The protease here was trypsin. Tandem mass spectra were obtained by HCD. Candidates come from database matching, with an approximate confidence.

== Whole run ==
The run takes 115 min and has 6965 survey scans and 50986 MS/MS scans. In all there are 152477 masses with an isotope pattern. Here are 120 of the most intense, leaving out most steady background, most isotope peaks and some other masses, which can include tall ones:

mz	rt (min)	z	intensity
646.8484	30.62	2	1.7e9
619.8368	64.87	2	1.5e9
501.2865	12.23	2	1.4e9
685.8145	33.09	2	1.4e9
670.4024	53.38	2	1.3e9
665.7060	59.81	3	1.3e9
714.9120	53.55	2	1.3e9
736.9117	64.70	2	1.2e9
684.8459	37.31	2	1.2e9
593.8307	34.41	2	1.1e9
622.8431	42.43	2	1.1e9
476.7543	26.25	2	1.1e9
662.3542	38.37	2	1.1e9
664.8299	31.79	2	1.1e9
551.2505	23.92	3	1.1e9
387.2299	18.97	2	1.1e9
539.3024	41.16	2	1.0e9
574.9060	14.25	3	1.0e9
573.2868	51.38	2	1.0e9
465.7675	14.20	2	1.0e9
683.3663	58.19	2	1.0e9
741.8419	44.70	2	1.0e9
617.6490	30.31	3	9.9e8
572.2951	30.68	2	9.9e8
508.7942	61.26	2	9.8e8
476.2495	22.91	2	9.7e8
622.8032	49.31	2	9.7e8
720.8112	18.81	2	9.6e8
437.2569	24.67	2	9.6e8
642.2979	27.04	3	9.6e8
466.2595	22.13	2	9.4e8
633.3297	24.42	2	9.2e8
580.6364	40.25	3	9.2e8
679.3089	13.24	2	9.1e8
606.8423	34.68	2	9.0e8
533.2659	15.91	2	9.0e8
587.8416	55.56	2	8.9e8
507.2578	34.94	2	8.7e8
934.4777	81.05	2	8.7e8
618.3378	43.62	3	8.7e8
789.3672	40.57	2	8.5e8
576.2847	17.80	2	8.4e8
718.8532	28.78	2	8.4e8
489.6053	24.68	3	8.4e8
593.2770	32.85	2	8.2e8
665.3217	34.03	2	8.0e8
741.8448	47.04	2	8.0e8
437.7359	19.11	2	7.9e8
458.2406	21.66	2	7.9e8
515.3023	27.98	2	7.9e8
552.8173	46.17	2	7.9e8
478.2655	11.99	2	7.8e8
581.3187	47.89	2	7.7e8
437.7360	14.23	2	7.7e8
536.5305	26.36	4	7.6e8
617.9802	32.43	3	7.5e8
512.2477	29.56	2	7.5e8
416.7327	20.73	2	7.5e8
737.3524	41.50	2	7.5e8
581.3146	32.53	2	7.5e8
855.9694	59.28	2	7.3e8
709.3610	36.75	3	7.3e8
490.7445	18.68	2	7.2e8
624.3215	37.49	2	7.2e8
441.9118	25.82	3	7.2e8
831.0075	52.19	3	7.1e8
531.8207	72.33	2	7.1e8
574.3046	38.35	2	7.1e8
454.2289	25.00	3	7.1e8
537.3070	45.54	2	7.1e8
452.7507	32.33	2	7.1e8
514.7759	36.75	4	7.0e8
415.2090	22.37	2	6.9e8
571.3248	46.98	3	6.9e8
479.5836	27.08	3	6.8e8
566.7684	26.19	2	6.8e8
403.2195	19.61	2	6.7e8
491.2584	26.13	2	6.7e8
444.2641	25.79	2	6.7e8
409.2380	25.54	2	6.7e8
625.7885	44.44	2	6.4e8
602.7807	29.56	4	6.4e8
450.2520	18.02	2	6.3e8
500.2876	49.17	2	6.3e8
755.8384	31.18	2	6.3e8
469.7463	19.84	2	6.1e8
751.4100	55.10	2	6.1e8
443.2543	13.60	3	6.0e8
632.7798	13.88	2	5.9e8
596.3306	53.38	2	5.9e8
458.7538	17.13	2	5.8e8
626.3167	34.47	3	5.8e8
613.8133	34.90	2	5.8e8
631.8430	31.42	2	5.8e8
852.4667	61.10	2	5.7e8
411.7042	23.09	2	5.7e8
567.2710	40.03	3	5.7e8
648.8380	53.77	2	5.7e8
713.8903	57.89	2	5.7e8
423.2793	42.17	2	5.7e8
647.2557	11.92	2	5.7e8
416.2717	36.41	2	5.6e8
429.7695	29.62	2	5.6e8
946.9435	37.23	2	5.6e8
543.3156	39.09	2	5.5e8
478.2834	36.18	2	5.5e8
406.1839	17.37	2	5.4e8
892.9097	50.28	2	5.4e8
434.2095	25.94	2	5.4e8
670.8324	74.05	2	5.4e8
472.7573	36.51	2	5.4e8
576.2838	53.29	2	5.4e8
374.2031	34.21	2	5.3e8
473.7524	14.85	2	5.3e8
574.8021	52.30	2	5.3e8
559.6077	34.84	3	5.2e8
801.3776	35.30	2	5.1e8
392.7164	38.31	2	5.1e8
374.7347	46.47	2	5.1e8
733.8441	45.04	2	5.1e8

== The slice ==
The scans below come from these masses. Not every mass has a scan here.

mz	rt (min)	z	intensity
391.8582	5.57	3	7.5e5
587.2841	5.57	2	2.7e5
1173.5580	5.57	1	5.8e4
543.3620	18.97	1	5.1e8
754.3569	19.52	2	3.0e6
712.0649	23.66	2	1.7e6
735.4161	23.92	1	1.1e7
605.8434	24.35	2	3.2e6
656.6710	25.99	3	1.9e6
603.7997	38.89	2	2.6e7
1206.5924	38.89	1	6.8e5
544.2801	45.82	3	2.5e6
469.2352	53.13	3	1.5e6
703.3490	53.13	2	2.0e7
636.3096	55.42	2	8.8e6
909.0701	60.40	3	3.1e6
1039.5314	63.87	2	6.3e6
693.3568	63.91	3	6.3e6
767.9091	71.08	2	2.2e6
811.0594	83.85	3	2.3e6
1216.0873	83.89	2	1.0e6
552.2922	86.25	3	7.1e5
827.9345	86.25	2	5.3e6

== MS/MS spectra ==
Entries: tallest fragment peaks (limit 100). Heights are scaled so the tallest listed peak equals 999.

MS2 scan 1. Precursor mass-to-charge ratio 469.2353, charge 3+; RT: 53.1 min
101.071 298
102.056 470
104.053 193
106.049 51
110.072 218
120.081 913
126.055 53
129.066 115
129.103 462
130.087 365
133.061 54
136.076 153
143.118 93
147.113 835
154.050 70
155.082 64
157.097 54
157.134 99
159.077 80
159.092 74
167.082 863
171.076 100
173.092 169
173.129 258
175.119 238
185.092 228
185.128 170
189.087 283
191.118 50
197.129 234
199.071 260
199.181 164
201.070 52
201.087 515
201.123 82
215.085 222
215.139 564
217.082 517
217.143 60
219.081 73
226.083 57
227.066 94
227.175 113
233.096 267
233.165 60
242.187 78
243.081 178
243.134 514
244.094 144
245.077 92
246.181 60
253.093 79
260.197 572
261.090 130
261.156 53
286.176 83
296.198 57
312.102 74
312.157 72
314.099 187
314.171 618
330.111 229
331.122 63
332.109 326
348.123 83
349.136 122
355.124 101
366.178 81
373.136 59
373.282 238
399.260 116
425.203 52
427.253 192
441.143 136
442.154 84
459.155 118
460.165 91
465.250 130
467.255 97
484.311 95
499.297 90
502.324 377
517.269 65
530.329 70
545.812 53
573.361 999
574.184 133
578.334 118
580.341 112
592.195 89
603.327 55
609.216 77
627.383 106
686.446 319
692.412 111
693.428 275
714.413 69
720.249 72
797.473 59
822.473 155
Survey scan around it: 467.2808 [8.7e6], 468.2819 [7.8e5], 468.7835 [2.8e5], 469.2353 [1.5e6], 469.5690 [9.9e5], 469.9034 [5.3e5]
Annotation: y1+ +K (147.113), y2+ +I (260.197), y3+ +I (373.282), y4+ +E (502.324), y5+ +A (573.361), y6+ +L (686.446), b2+ +EM (261.090), b3+ +S (348.123), b5+ +ED (592.195), b6+ +Q (720.249), y1-H2O+ (129.103), y1-NH3+ (130.087), y2-H2O+ (242.187), y4-H2O+ (484.311), y7-NH3+ (797.473), b2-H2O+ (243.081), b3-H2O+ (330.111), b4-H2O+ (459.155), b5-H2O+ (574.184), a1+ (102.056), a2+ (233.096), int. SED-H2O (314.099), int. LAE (314.171), int. SED (332.109), int. EDQ-H2O (355.124), int. EDQ (373.136), int. LAEI (427.253), int. SEDQ (460.165), immonium Q (101.071), immonium M (104.053)
Sequence: EMSEDQLAEIIK
Posterior probability: 0.99
Likely also present: HDIVIISPILER (3+), giving y1+ (175.119), b2+ (253.093), b3+ (366.178), y4+ (530.329), b5+ (578.334), y5+ (627.383), y6+ (714.413)

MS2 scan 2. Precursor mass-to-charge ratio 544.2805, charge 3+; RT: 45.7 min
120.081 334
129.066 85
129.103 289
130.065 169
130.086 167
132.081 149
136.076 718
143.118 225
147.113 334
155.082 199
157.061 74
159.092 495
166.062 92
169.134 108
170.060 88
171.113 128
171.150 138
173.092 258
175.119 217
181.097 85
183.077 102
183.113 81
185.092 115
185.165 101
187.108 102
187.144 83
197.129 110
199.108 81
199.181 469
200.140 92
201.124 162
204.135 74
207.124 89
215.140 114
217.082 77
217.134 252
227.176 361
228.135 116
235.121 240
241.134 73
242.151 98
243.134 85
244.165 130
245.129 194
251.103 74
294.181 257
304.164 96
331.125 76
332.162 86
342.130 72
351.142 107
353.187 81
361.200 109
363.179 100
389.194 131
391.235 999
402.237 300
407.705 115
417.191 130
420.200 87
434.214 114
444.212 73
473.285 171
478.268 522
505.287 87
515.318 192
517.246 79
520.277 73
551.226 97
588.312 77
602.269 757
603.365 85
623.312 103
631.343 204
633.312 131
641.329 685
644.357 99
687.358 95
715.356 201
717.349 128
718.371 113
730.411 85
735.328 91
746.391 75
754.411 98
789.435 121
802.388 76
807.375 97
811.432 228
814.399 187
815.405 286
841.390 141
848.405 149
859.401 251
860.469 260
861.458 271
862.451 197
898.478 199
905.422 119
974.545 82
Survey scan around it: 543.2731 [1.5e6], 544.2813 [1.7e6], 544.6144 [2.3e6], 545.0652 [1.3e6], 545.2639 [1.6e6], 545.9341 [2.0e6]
Annotation: y1+ +K (147.113), y2+ +F (294.181), y3+ +P (391.235), y4+ +S (478.268), y5+ +Y (641.329), y6+ +L (754.411), y7+ +G (811.432), y8+ +S (898.478), y1-H2O+ (129.103), y1-NH3+ (130.086), y5-H2O+ (623.312), b2-H2O+ (183.077), b4-H2O+ (417.191), b6-H2O+ (602.269), b7-H2O+ (715.356), b8-H2O+ (802.388), b9-H2O+ (859.401), a2+ (173.092), int. SPF (332.162), int. PHQ (363.179), int. PHQG (420.200), int. APHQ (434.214), immonium F (120.081), immonium Y (136.076)
Sequence: EAPHQGLSGLYSPFK
Posterior probability: 0.99

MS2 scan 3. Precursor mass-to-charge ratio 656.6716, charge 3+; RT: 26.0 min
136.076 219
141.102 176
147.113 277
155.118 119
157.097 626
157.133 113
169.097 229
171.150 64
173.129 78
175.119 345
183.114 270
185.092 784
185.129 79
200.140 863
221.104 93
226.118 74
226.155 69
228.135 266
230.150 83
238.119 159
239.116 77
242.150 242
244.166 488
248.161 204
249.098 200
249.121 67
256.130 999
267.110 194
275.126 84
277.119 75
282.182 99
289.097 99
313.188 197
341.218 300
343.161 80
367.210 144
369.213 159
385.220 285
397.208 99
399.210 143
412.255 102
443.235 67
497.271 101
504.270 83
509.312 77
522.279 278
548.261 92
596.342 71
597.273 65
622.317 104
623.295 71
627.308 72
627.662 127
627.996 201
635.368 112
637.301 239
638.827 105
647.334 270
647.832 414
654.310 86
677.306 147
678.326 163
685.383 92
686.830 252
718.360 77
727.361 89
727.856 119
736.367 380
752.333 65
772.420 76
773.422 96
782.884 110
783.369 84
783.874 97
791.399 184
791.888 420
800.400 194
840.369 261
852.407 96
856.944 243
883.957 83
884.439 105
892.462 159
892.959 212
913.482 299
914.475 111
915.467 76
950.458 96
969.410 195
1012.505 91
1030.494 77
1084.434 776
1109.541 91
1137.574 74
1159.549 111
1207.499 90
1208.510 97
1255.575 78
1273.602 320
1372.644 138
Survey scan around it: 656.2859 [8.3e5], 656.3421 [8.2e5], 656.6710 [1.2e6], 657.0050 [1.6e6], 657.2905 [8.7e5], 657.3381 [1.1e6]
Annotation: y1+ +K (147.113), y2+ +T (248.161), y3+ +H (385.220), y4+ +H (522.279), y5+ +L (635.368), y6+ +H (772.420), y9+ +EEE (1159.549), y10+ +N (1273.602), y10++ (637.301), y11+ +V (1372.644), y11++ (686.830), y12++ +V (736.367), y13++ +Q (800.400), y14++ +L (856.944), y15++ +A (892.462), y16+++ +P (627.662), b2+ +SP (185.092), b3+ +A (256.130), b4+ +L (369.213), b5+ +Q (497.271), b6+ +V (596.342), y2-H2O+ (230.150), y3-H2O+ (367.210), y4-H2O+ (504.270), y7-NH3+ (884.439), y8-H2O+ (1012.505), y10-H2O+ (1255.575), y11-NH3++ (678.326), y12-H2O++ (727.361), y12-NH3++ (727.856), y13-H2O++ (791.399), y13-NH3++ (791.888), y15-NH3++ (883.957), b3-H2O+ (238.119), b14-NH3++ (783.874), b15-NH3++ (852.407), a2+ (157.097), a3+ (228.135), a4+ (341.218), int. PA-CO (141.102), int. AL-CO (157.133), int. PA (169.097), int. AL (185.129), int. HT-H2O (221.104), int. HT (239.116), int. LQ (242.150), int. EH-H2O (249.098), int. EH (267.110), int. HH (275.126), int. PAL (282.182), int. ALQ (313.188), int. VNE (343.161), int. ALQV (412.255), int. PALQV (509.312), y16+++ 13C (627.996), y15++ 13C (892.959)
Sequence: SPALQVVNEEEHLHHTK
Posterior probability: 0.99

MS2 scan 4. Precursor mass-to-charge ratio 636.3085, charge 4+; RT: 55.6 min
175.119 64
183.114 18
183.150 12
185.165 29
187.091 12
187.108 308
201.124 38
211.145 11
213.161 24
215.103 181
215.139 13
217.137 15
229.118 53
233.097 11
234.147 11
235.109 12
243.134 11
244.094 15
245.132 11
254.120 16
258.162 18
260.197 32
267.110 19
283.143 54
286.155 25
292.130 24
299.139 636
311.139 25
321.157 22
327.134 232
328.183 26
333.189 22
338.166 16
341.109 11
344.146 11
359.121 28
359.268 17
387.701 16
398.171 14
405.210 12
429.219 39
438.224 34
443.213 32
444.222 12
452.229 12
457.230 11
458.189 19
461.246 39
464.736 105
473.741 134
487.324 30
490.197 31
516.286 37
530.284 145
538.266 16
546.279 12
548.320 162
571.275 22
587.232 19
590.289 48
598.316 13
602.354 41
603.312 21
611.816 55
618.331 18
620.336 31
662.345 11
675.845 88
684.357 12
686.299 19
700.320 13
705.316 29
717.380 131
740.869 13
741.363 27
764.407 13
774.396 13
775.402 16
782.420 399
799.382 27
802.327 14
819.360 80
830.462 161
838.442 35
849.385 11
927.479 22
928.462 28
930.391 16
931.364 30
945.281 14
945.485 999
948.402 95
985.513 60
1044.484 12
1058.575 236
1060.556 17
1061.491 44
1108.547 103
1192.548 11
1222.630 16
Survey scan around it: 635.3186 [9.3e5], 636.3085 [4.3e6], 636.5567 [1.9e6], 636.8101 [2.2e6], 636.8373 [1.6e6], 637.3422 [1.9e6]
Annotation: y1+ +R (175.119), y3+ +GT (333.189), y4+ +Q (461.246), y5+ +E (590.289), y6+ +D (705.316), y7+ +N (819.360), y8+ +E (948.402), y9+ +L (1061.491), y10+ +M (1192.548), b2+ +HE (267.110), b5+ +VTA (538.266), b6++ +H (338.166), b7+ +V (774.396), b7++ (387.701), b8++ +T (438.224), b9++ +A (473.741), b10++ +L (530.284), b11+ +Y (1222.630), b11++ (611.816), b12++ +Q (675.845), b13++ +M (741.363), y4-NH3+ (444.222), y7-NH3+ (802.327), y8-H2O+ (930.391), y8-NH3+ (931.364), b8-H2O++ (429.219), b9-H2O+ (928.462), b9-H2O++ (464.736), int. END-H2O (341.109), int. END (359.121)
Sequence: HEVTAHVTALYQMLENDEQGTR
Posterior probability: 0.99
Likely also present: DVLDLDDQVLK (2+), giving b2+ (215.103), y2+ (260.197), y3+ (359.268), b4+ (443.213), y4+ (487.324), y5+ (602.354), y6+ (717.380), y7+ (830.462), y8+ (945.485), y9+ (1058.575)

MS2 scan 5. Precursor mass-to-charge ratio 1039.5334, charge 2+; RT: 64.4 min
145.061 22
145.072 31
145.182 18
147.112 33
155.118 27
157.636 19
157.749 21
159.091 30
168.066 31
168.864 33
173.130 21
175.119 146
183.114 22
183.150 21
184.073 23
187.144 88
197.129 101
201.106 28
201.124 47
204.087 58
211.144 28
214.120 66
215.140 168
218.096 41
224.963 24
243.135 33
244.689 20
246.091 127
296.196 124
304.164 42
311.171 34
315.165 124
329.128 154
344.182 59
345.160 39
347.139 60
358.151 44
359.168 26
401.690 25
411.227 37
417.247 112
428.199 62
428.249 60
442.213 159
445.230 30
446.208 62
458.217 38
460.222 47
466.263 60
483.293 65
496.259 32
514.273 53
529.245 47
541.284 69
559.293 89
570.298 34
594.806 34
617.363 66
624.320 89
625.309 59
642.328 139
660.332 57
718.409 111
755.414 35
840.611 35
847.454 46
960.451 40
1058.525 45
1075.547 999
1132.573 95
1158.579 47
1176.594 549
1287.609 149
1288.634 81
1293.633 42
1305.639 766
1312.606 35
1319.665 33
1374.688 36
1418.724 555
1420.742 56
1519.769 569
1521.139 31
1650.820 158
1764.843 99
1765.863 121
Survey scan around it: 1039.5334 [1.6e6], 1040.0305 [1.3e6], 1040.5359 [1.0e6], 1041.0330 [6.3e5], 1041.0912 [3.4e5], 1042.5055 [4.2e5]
Annotation: y1+ +R (175.119), y2+ +E (304.164), y3+ +L (417.247), y5+ +TV (617.363), y6+ +T (718.409), y7+ +E (847.454), y9+ +PM (1075.547), y10+ +T (1176.594), y11+ +E (1305.639), y12+ +I (1418.724), y13+ +T (1519.769), y14+ +M (1650.820), y15+ +N (1764.843), b2+ +LT (215.140), b4+ +VN (428.249), b5+ +M (559.293), y9-NH3+ (1058.525), y10-H2O+ (1158.579), b2-H2O+ (197.129), b3-H2O+ (296.196), b4-NH3+ (411.227), b5-H2O+ (541.284), b6-H2O+ (642.328), b7-H2O+ (755.414), a2+ (187.144), int. TV-CO (173.130), int. TV-H2O (183.114), int. TV (201.124), int. VN (214.120), int. NM-CO (218.096), int. IE (243.135), int. NM (246.091), int. TVN (315.165), int. NMT-H2O (329.128), int. TIE (344.182), int. VNM (345.160), int. NMT (347.139), int. TIET (445.230), int. TVNM (446.208), int. NMTI (460.222)
Sequence: LTVNMTIETPMETTVLER
Posterior probability: 0.99

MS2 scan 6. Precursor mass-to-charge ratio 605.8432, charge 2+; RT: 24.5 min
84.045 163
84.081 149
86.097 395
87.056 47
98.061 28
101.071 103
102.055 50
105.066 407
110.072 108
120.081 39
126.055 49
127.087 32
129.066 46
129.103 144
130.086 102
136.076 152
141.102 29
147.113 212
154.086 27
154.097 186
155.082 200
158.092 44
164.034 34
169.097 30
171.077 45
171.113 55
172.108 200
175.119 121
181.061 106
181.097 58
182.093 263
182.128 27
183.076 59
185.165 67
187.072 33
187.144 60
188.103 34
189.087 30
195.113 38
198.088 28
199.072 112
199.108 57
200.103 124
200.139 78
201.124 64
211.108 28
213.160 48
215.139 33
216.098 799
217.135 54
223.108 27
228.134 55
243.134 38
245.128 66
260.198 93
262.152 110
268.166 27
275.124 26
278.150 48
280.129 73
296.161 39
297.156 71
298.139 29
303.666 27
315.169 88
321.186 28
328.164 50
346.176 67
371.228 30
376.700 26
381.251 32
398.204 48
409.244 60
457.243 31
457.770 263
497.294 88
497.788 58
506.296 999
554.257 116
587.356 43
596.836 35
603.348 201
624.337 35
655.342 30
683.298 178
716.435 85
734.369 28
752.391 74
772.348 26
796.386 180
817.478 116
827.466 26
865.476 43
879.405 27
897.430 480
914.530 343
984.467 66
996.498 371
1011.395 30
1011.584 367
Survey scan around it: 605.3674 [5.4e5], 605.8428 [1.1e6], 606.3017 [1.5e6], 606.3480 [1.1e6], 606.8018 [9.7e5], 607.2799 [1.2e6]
Annotation: y1+ +K (147.113), y2+ +L (260.198), y5+ +SQQ (603.348), y6+ +I (716.435), y7+ +T (817.478), y7++ (409.244), y8+ +P (914.530), y8++ (457.770), y9+ +P (1011.584), y9++ (506.296), b2+ +QA (200.103), b3+ +P (297.156), y1-H2O+ (129.103), y1-NH3+ (130.086), y3-NH3+ (371.228), y9-H2O++ (497.294), b2-H2O+ (182.093), b2-NH3+ (183.076), b3-NH3+ (280.129), a1+ (101.071), a2+ (172.108), precursor-H2O++ (596.836), int. PPT-H2O (278.150), int. PPT (296.161), int. ISQQ (457.243), int. PPTISQ (624.337), int. PTISQQ (655.342), immonium Q-NH3 (84.045), immonium K-NH3 (84.081), immonium L/I (86.097)
Sequence: QAPPTISQQLK
Posterior probability: 0.99

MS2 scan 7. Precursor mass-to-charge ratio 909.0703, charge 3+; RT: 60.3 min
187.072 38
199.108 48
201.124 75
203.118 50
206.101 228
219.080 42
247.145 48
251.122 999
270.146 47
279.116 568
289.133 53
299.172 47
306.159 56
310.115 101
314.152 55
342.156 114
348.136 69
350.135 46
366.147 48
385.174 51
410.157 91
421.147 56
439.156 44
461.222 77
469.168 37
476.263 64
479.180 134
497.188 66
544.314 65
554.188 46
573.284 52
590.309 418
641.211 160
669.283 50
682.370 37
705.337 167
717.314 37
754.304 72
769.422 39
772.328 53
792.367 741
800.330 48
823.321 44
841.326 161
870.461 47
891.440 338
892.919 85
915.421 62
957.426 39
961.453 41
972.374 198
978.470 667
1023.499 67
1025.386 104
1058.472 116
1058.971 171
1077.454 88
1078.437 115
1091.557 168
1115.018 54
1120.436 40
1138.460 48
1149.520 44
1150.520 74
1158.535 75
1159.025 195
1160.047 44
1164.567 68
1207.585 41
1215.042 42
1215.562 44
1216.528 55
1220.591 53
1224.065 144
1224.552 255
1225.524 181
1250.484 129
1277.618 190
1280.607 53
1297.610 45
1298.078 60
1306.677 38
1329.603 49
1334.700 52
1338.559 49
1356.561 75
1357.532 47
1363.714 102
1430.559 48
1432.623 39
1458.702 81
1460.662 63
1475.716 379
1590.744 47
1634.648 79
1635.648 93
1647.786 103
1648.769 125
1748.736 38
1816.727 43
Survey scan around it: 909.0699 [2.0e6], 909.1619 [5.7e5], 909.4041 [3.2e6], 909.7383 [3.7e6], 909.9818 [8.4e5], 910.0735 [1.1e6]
Annotation: y2+ +MR (306.159), y4+ +GL (476.263), y5+ +N (590.309), y6+ +D (705.337), y7+ +S (792.367), y8+ +V (891.440), y9+ +S (978.470), y10+ +L (1091.557), y11+ +E (1220.591), y12+ +G (1277.618), y14+ +PT (1475.716), y15+ +D (1590.744), y16+ +G (1647.786), y17++ +H (892.919), y18++ +E (957.426), y20++ +SD (1058.472), y21++ +I (1115.018), y22++ +S (1158.535), y23++ +M (1224.065), b2+ +MF (279.116), b3+ +M (410.157), b4+ +S (497.188), b9+ (1078.437), b11+ +GD (1250.484), b15+ (1634.648), y2-NH3+ (289.133), y5-NH3+ (573.284), y9-NH3+ (961.453), y14-NH3+ (1458.702), y22-H2O++ (1149.520), y23-H2O++ (1215.042), b4-H2O+ (479.180), b13-H2O+ (1430.559), b17-H2O+ (1816.727), a2+ (251.122), int. GE (187.072), int. PT (199.108), int. SI (201.124), int. MS (219.080), int. HGD (310.115), int. FMS-H2O (348.136), int. FMS (366.147), int. PTGE (385.174), int. DEHG (439.156), int. SDEH (469.168), y20++ 13C (1058.971), b15+ 13C (1635.648)
Sequence: MFMSISDEHGDPTGELSVSDNGLMR
Posterior probability: 0.99

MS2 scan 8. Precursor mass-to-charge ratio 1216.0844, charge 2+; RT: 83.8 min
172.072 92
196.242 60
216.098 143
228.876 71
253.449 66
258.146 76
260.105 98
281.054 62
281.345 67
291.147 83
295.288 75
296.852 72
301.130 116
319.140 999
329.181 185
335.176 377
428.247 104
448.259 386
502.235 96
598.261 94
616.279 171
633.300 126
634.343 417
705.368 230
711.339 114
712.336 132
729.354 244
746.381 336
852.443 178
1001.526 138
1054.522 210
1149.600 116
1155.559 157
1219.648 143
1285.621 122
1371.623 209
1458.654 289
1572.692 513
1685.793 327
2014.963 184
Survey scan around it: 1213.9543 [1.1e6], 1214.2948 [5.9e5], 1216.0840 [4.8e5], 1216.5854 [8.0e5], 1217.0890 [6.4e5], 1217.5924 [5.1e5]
Annotation: y3+ +GMK (335.176), y4+ +I (448.259), y5+ +W (634.343), y6+ +A (705.368), y7+ +F (852.443), y10+ +TSD (1155.559), y12+ +SE (1371.623), y13+ +S (1458.654), y14+ +N (1572.692), y15+ +I (1685.793), b2+ +NG (172.072), b3+ +F (319.140), b6+ +VTN (633.300), b7+ +L (746.381), b3-H2O+ (301.130), b5-NH3+ (502.235), b6-NH3+ (616.279), b7-NH3+ (729.354), a3+ (291.147), int. TN (216.098), int. TNL (329.181), int. VTNL (428.247)
Sequence: NGFVTNLINSSETSDFAWIGMK
Posterior probability: 0.99

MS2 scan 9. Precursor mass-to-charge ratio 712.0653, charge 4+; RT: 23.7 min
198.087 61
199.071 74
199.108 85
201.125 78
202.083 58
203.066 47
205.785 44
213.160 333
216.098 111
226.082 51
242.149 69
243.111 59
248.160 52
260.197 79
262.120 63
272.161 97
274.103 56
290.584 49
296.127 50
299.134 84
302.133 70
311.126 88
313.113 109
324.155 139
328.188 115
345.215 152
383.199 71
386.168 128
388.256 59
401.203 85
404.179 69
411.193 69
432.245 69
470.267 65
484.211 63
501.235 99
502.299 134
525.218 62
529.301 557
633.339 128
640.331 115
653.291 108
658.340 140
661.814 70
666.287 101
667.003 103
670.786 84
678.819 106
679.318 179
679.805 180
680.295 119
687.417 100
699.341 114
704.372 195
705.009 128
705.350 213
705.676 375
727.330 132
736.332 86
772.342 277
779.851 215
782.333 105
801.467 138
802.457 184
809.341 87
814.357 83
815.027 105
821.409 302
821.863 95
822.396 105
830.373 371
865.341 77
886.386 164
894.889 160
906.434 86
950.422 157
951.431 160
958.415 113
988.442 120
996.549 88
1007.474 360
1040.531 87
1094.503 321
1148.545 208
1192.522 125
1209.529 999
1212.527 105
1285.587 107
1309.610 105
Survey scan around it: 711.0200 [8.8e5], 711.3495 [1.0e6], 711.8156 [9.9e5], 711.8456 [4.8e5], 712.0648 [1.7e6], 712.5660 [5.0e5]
Annotation: y2+ +LK (260.197), y3+ +Q (388.256), y4+ +N (502.299), y5+ +M (633.339), y6+ +A (704.372), y8+ +SD (906.434), y10+ +NQ (1148.545), y11+ +H (1285.587), y12++ +A (678.819), y13++ +D (736.332), y14++ +S (779.851), y15++ +T (830.373), y16++ +E (894.889), b4+ (404.179), b5+ +P (501.235), b7+ +PE (727.330), b8+ +S (814.357), y7-H2O++ (401.203), y15-NH3++ (821.863), y16-NH3++ (886.386), y17-NH3++ (950.422), y22-NH3++ (1212.527), b3-H2O+ (299.134), b4-H2O+ (386.168), int. SDA (274.103), int. PPE (324.155), int. PPESNQ (653.291), y12++ 13C (679.318)
Sequence: TSQSPPESNQETSDAHNQSDAMNQLK selected as M+1
Posterior probability: 0.95

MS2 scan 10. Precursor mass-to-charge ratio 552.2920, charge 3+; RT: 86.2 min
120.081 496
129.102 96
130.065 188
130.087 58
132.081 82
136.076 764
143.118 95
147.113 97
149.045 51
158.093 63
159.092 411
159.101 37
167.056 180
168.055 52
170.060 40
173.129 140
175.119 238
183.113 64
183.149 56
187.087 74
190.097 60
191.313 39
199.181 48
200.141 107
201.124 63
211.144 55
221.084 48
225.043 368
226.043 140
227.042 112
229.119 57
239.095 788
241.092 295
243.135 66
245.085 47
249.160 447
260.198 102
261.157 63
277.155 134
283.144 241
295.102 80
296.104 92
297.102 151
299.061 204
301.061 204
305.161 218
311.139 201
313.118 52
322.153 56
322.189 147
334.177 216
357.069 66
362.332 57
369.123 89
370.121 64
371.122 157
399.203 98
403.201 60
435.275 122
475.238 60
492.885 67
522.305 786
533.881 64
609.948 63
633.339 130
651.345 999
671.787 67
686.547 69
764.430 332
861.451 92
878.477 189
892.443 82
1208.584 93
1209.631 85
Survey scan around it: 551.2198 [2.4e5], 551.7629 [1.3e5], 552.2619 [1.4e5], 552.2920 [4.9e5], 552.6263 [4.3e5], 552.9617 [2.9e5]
Annotation: y1+ +R (175.119), y2+ +F (322.189), y3+ +L (435.275), y4+ +S (522.305), y5+ +E (651.345), y6+ +I (764.430), y7+ +N (878.477), b2+ +IY (277.155), b3+ +G (334.177), y1-NH3+ (158.093), y2-NH3+ (305.161), y5-H2O+ (633.339), y7-NH3+ (861.451), a2+ (249.160), int. LS-CO (173.129), int. LS-H2O (183.113), int. LS (201.124), int. IE (243.135), immonium F (120.081), immonium Y (136.076), immonium W (159.092)
Sequence: IYGLSGWNIESLFR
Posterior probability: 0.99

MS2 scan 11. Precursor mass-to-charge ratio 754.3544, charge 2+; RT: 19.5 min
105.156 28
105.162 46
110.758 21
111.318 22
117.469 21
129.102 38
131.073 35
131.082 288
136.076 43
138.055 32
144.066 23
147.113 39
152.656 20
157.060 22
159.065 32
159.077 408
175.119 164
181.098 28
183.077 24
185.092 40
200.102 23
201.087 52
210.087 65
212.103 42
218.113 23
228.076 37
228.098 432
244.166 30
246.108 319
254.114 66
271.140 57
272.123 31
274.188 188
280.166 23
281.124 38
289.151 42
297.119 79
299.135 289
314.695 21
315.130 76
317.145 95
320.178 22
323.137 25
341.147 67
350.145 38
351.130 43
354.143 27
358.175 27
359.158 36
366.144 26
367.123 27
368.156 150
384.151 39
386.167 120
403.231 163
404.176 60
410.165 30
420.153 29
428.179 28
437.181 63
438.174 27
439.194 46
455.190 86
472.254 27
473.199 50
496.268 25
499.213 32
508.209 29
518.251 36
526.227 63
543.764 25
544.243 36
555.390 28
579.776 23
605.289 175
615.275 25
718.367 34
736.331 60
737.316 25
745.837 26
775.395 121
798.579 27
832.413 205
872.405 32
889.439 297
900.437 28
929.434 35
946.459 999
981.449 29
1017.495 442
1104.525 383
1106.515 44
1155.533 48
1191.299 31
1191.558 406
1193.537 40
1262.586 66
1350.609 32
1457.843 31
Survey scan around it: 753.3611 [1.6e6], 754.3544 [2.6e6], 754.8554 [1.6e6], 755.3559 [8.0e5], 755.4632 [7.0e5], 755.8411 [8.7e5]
Annotation: y1+ +R (175.119), y2+ +V (274.188), y3+ +E (403.231), y4+ +D (518.251), y5+ +S (605.289), y6+ +L (718.367), y7+ +G (775.395), y8+ +G (832.413), y9+ +G (889.439), y10+ +G (946.459), y11+ +A (1017.495), y12+ +S (1104.525), y13+ +S (1191.558), y14+ +A (1262.586), b2+ +SA (159.077), b3+ +S (246.108), b4+ +A (317.145), b5+ +S (404.176), y9-NH3+ (872.405), y10-NH3+ (929.434), y12-H2O++ (543.764), b3-H2O+ (228.098), b4-H2O+ (299.135), b5-H2O+ (386.167), b6-H2O+ (473.199), b7-H2O+ (544.243), a2+ (131.082), a3+ (218.113), a4+ (289.151), precursor-NH3++ (745.837)
Sequence: SASASSAGGGGLSDEVR
Posterior probability: 0.99

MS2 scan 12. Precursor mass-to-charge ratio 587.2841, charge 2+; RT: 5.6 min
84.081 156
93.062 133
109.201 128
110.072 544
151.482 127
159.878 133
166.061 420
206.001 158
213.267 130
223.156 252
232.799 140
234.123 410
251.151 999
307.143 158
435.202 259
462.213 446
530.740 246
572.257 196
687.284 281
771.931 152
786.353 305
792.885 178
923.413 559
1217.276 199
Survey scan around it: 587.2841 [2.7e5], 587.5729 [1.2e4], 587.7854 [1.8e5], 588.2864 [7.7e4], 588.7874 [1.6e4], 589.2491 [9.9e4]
Annotation: y2+ +C[+57.0215]K (307.143), y4+ +GA (435.202), y5+ +H (572.257), y6+ +D (687.284), y7+ +V (786.353), y8+ +H (923.413), y8++ (462.213), y9++ +H (530.740), b2+ +LH (251.151), a2+ (223.156), immonium K-NH3 (84.081), immonium H (110.072)
Sequence: LHHVDHGAC[+57.0215]K
Posterior probability: 0.99

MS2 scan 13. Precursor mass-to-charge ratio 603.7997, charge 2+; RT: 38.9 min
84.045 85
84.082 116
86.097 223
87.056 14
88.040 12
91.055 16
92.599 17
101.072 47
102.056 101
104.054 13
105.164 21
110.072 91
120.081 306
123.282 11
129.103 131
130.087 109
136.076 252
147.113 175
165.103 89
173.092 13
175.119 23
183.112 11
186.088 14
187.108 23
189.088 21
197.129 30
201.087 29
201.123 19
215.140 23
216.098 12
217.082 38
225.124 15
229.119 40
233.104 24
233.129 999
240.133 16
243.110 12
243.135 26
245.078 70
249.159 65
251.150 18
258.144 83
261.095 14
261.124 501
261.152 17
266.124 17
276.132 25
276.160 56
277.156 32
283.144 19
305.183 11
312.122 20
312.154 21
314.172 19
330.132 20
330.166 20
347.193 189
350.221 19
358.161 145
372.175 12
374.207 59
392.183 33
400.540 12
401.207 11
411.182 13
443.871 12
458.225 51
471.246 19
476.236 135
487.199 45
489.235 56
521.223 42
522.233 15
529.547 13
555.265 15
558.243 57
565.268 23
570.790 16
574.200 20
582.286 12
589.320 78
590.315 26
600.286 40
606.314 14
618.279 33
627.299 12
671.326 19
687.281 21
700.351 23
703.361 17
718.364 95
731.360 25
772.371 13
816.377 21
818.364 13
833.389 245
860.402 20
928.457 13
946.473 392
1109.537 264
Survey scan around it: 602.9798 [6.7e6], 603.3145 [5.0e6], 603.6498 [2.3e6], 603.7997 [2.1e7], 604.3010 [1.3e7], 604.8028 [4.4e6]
Annotation: y1+ +K (147.113), y3+ +AE (347.193), y4+ +E (476.236), y5+ +I (589.320), y6+ +E (718.364), y7+ +D (833.389), y8+ +L (946.473), y9+ +Y (1109.537), b2+ +PY (261.124), b3+ +L (374.207), b4+ +D (489.235), b5+ +E (618.279), b6+ +I (731.360), b7+ +E (860.402), y1-H2O+ (129.103), y1-NH3+ (130.087), y2-H2O+ (258.144), y3-NH3+ (330.166), y4-H2O+ (458.225), y6-H2O+ (700.351), y8-H2O+ (928.457), b2-H2O+ (243.110), a2+ (233.129), int. EA-CO (173.092), int. EA (201.087), int. LD-CO (201.123), int. EI-CO (215.140), int. DE-CO (217.082), int. EI-H2O (225.124), int. LD (229.119), int. EI (243.135), int. DE (245.078), int. YL-CO (249.159), int. YL (277.156), int. EAE-H2O (312.122), int. IEA (314.172), int. EAE (330.132), int. LDE (358.161), int. EIE (372.175), int. YLD (392.183), int. LDEI (471.246), int. YLDE (521.223), immonium E-H2O (84.045), immonium K-NH3 (84.082), immonium L/I (86.097), immonium D (88.040), immonium E (102.056), immonium Y (136.076)
Sequence: PYLDEIEAEK
Posterior probability: 0.99

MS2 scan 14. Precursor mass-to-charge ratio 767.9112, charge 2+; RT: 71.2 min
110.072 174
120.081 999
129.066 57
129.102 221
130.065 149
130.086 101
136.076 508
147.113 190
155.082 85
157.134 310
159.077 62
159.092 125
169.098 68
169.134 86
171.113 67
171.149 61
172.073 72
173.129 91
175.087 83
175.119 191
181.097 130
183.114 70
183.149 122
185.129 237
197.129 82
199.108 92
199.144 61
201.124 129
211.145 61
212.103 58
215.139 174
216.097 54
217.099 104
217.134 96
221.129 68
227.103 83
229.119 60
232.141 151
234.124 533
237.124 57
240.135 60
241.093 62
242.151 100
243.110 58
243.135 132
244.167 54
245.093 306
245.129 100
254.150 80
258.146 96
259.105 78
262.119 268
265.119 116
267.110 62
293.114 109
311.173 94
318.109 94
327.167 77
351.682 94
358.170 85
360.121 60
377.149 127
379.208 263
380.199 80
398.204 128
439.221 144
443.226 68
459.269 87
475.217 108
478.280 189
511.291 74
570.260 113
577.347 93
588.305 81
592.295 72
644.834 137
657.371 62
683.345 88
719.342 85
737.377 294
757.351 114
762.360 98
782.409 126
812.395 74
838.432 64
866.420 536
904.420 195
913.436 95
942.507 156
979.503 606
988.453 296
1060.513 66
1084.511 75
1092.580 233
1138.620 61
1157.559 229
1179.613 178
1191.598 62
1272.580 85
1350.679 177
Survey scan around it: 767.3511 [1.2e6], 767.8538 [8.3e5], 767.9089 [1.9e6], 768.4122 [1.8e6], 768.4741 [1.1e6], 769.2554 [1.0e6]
Annotation: y1+ +R (175.119), y2+ +G (232.141), y3+ +F (379.208), y4+ +V (478.280), y5+ +V (577.347), y6+ +C[+57.0215] (737.377), y7+ +E (866.420), y8+ +L (979.503), y9+ +L (1092.580), y10+ +S (1179.613), y12+ +GN (1350.679), b2+ +LA (185.129), b3+ +G (242.151), b5+ +NS (443.226), a2+ (157.134), int. GNS-H2O (241.093), int. AGN (243.110), int. GNS (259.105), immonium F (120.081)
Sequence: LAGNSLLEC[+57.0215]VVFGR
Posterior probability: 0.99
Likely also present: NFDPFTELMYEK (2+), giving y1+ (147.113), b2+ (262.119), b3+ (377.149), y3+ (439.221), y4+ (570.260), y5+ (683.345), y7+ (913.436), y9+ (1157.559), y10+ (1272.580)

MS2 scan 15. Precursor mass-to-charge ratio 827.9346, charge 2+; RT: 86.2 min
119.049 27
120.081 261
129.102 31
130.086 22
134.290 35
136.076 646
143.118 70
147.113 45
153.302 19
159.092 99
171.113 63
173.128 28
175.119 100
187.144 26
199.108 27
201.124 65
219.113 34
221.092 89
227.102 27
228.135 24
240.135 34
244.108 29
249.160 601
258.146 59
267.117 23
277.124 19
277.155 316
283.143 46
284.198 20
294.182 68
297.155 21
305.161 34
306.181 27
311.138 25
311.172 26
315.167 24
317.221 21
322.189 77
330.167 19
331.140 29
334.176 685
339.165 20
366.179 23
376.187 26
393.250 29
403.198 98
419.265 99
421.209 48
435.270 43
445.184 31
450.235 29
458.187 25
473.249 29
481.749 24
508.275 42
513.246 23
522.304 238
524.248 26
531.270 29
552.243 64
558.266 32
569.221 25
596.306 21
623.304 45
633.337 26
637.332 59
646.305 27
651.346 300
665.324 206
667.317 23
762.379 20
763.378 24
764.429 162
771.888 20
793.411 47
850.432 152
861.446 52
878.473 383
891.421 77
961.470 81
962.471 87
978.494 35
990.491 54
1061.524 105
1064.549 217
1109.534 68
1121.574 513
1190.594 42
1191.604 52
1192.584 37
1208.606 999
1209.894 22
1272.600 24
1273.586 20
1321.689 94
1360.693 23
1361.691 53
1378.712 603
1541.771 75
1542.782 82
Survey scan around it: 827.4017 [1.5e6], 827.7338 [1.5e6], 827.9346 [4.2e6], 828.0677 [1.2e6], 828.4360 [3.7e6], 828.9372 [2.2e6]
Same neutral mass as scan 10, at another charge and at about the same time. The peaks in common include scan 10's b3+, y1+, y2+, y3+, y4+, y5+, y6+ and y7+.
Annotation: y1+ +R (175.119), y2+ +F (322.189), y3+ +L (435.270), y4+ +S (522.304), y5+ +E (651.346), y6+ +I (764.429), y7+ +N (878.473), y8+ +W (1064.549), y9+ +G (1121.574), y10+ +S (1208.606), y11+ +L (1321.689), y12+ +G (1378.712), y13+ +Y (1541.771), b2+ +IY (277.155), b3+ +G (334.176), y2-NH3+ (305.161), y5-H2O+ (633.337), y7-NH3+ (861.446), y10-H2O+ (1190.594), y12-H2O+ (1360.693), y12-NH3+ (1361.691), y13-H2O++ (762.379), a2+ (249.160), a3+ (306.181), int. GL-CO (143.118), int. GL (171.113), int. LS-CO (173.128), int. LS (201.124), int. YG (221.092), int. NI (228.135), int. GLS-H2O (240.135), int. GW (244.108), int. GLS (258.146), int. GLSG (315.167), int. IES (330.167), int. SGW (331.140), int. YGLS (421.209), int. SGWN (445.184), immonium F (120.081), immonium Y (136.076), immonium W (159.092), y10-H2O+ 13C (1191.604), y13+ 13C (1542.782)
Sequence: IYGLSGWNIESLFR
Posterior probability: 0.99
Likely also present: GELDHLPEVAFYMQGGIDDVFK (3+), giving y1+ (147.113), y2+ (294.182), y3+ (393.250), y4+ (508.275), b5+ (552.243), y5+ (623.304), b6+ (665.324), y7+ (793.411), y8+ (850.432), b8+ (891.421), y9+ (978.494), b9+ (990.491), b10+ (1061.524), y10+ (1109.534), y11+ (1272.600)

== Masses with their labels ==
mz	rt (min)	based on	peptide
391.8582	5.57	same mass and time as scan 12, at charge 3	LHHVDHGAC[+57.0215]K
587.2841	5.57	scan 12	LHHVDHGAC[+57.0215]K
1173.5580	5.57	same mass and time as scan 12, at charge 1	LHHVDHGAC[+57.0215]K
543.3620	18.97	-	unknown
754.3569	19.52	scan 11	SASASSAGGGGLSDEVR
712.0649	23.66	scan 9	TSQSPPESNQETSDAHNQSDAMNQLK selected as M+1
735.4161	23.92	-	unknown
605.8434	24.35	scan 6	QAPPTISQQLK
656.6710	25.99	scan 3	SPALQVVNEEEHLHHTK
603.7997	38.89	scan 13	PYLDEIEAEK
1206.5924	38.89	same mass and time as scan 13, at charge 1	PYLDEIEAEK
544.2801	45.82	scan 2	EAPHQGLSGLYSPFK
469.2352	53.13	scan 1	EMSEDQLAEIIK
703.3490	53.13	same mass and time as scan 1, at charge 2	EMSEDQLAEIIK
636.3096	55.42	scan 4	HEVTAHVTALYQMLENDEQGTR
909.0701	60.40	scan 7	MFMSISDEHGDPTGELSVSDNGLMR
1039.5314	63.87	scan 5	LTVNMTIETPMETTVLER
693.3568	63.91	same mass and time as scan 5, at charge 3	LTVNMTIETPMETTVLER
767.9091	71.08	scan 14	LAGNSLLEC[+57.0215]VVFGR
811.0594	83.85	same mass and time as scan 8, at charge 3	NGFVTNLINSSETSDFAWIGMK
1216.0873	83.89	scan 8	NGFVTNLINSSETSDFAWIGMK
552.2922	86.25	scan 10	IYGLSGWNIESLFR
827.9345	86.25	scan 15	IYGLSGWNIESLFR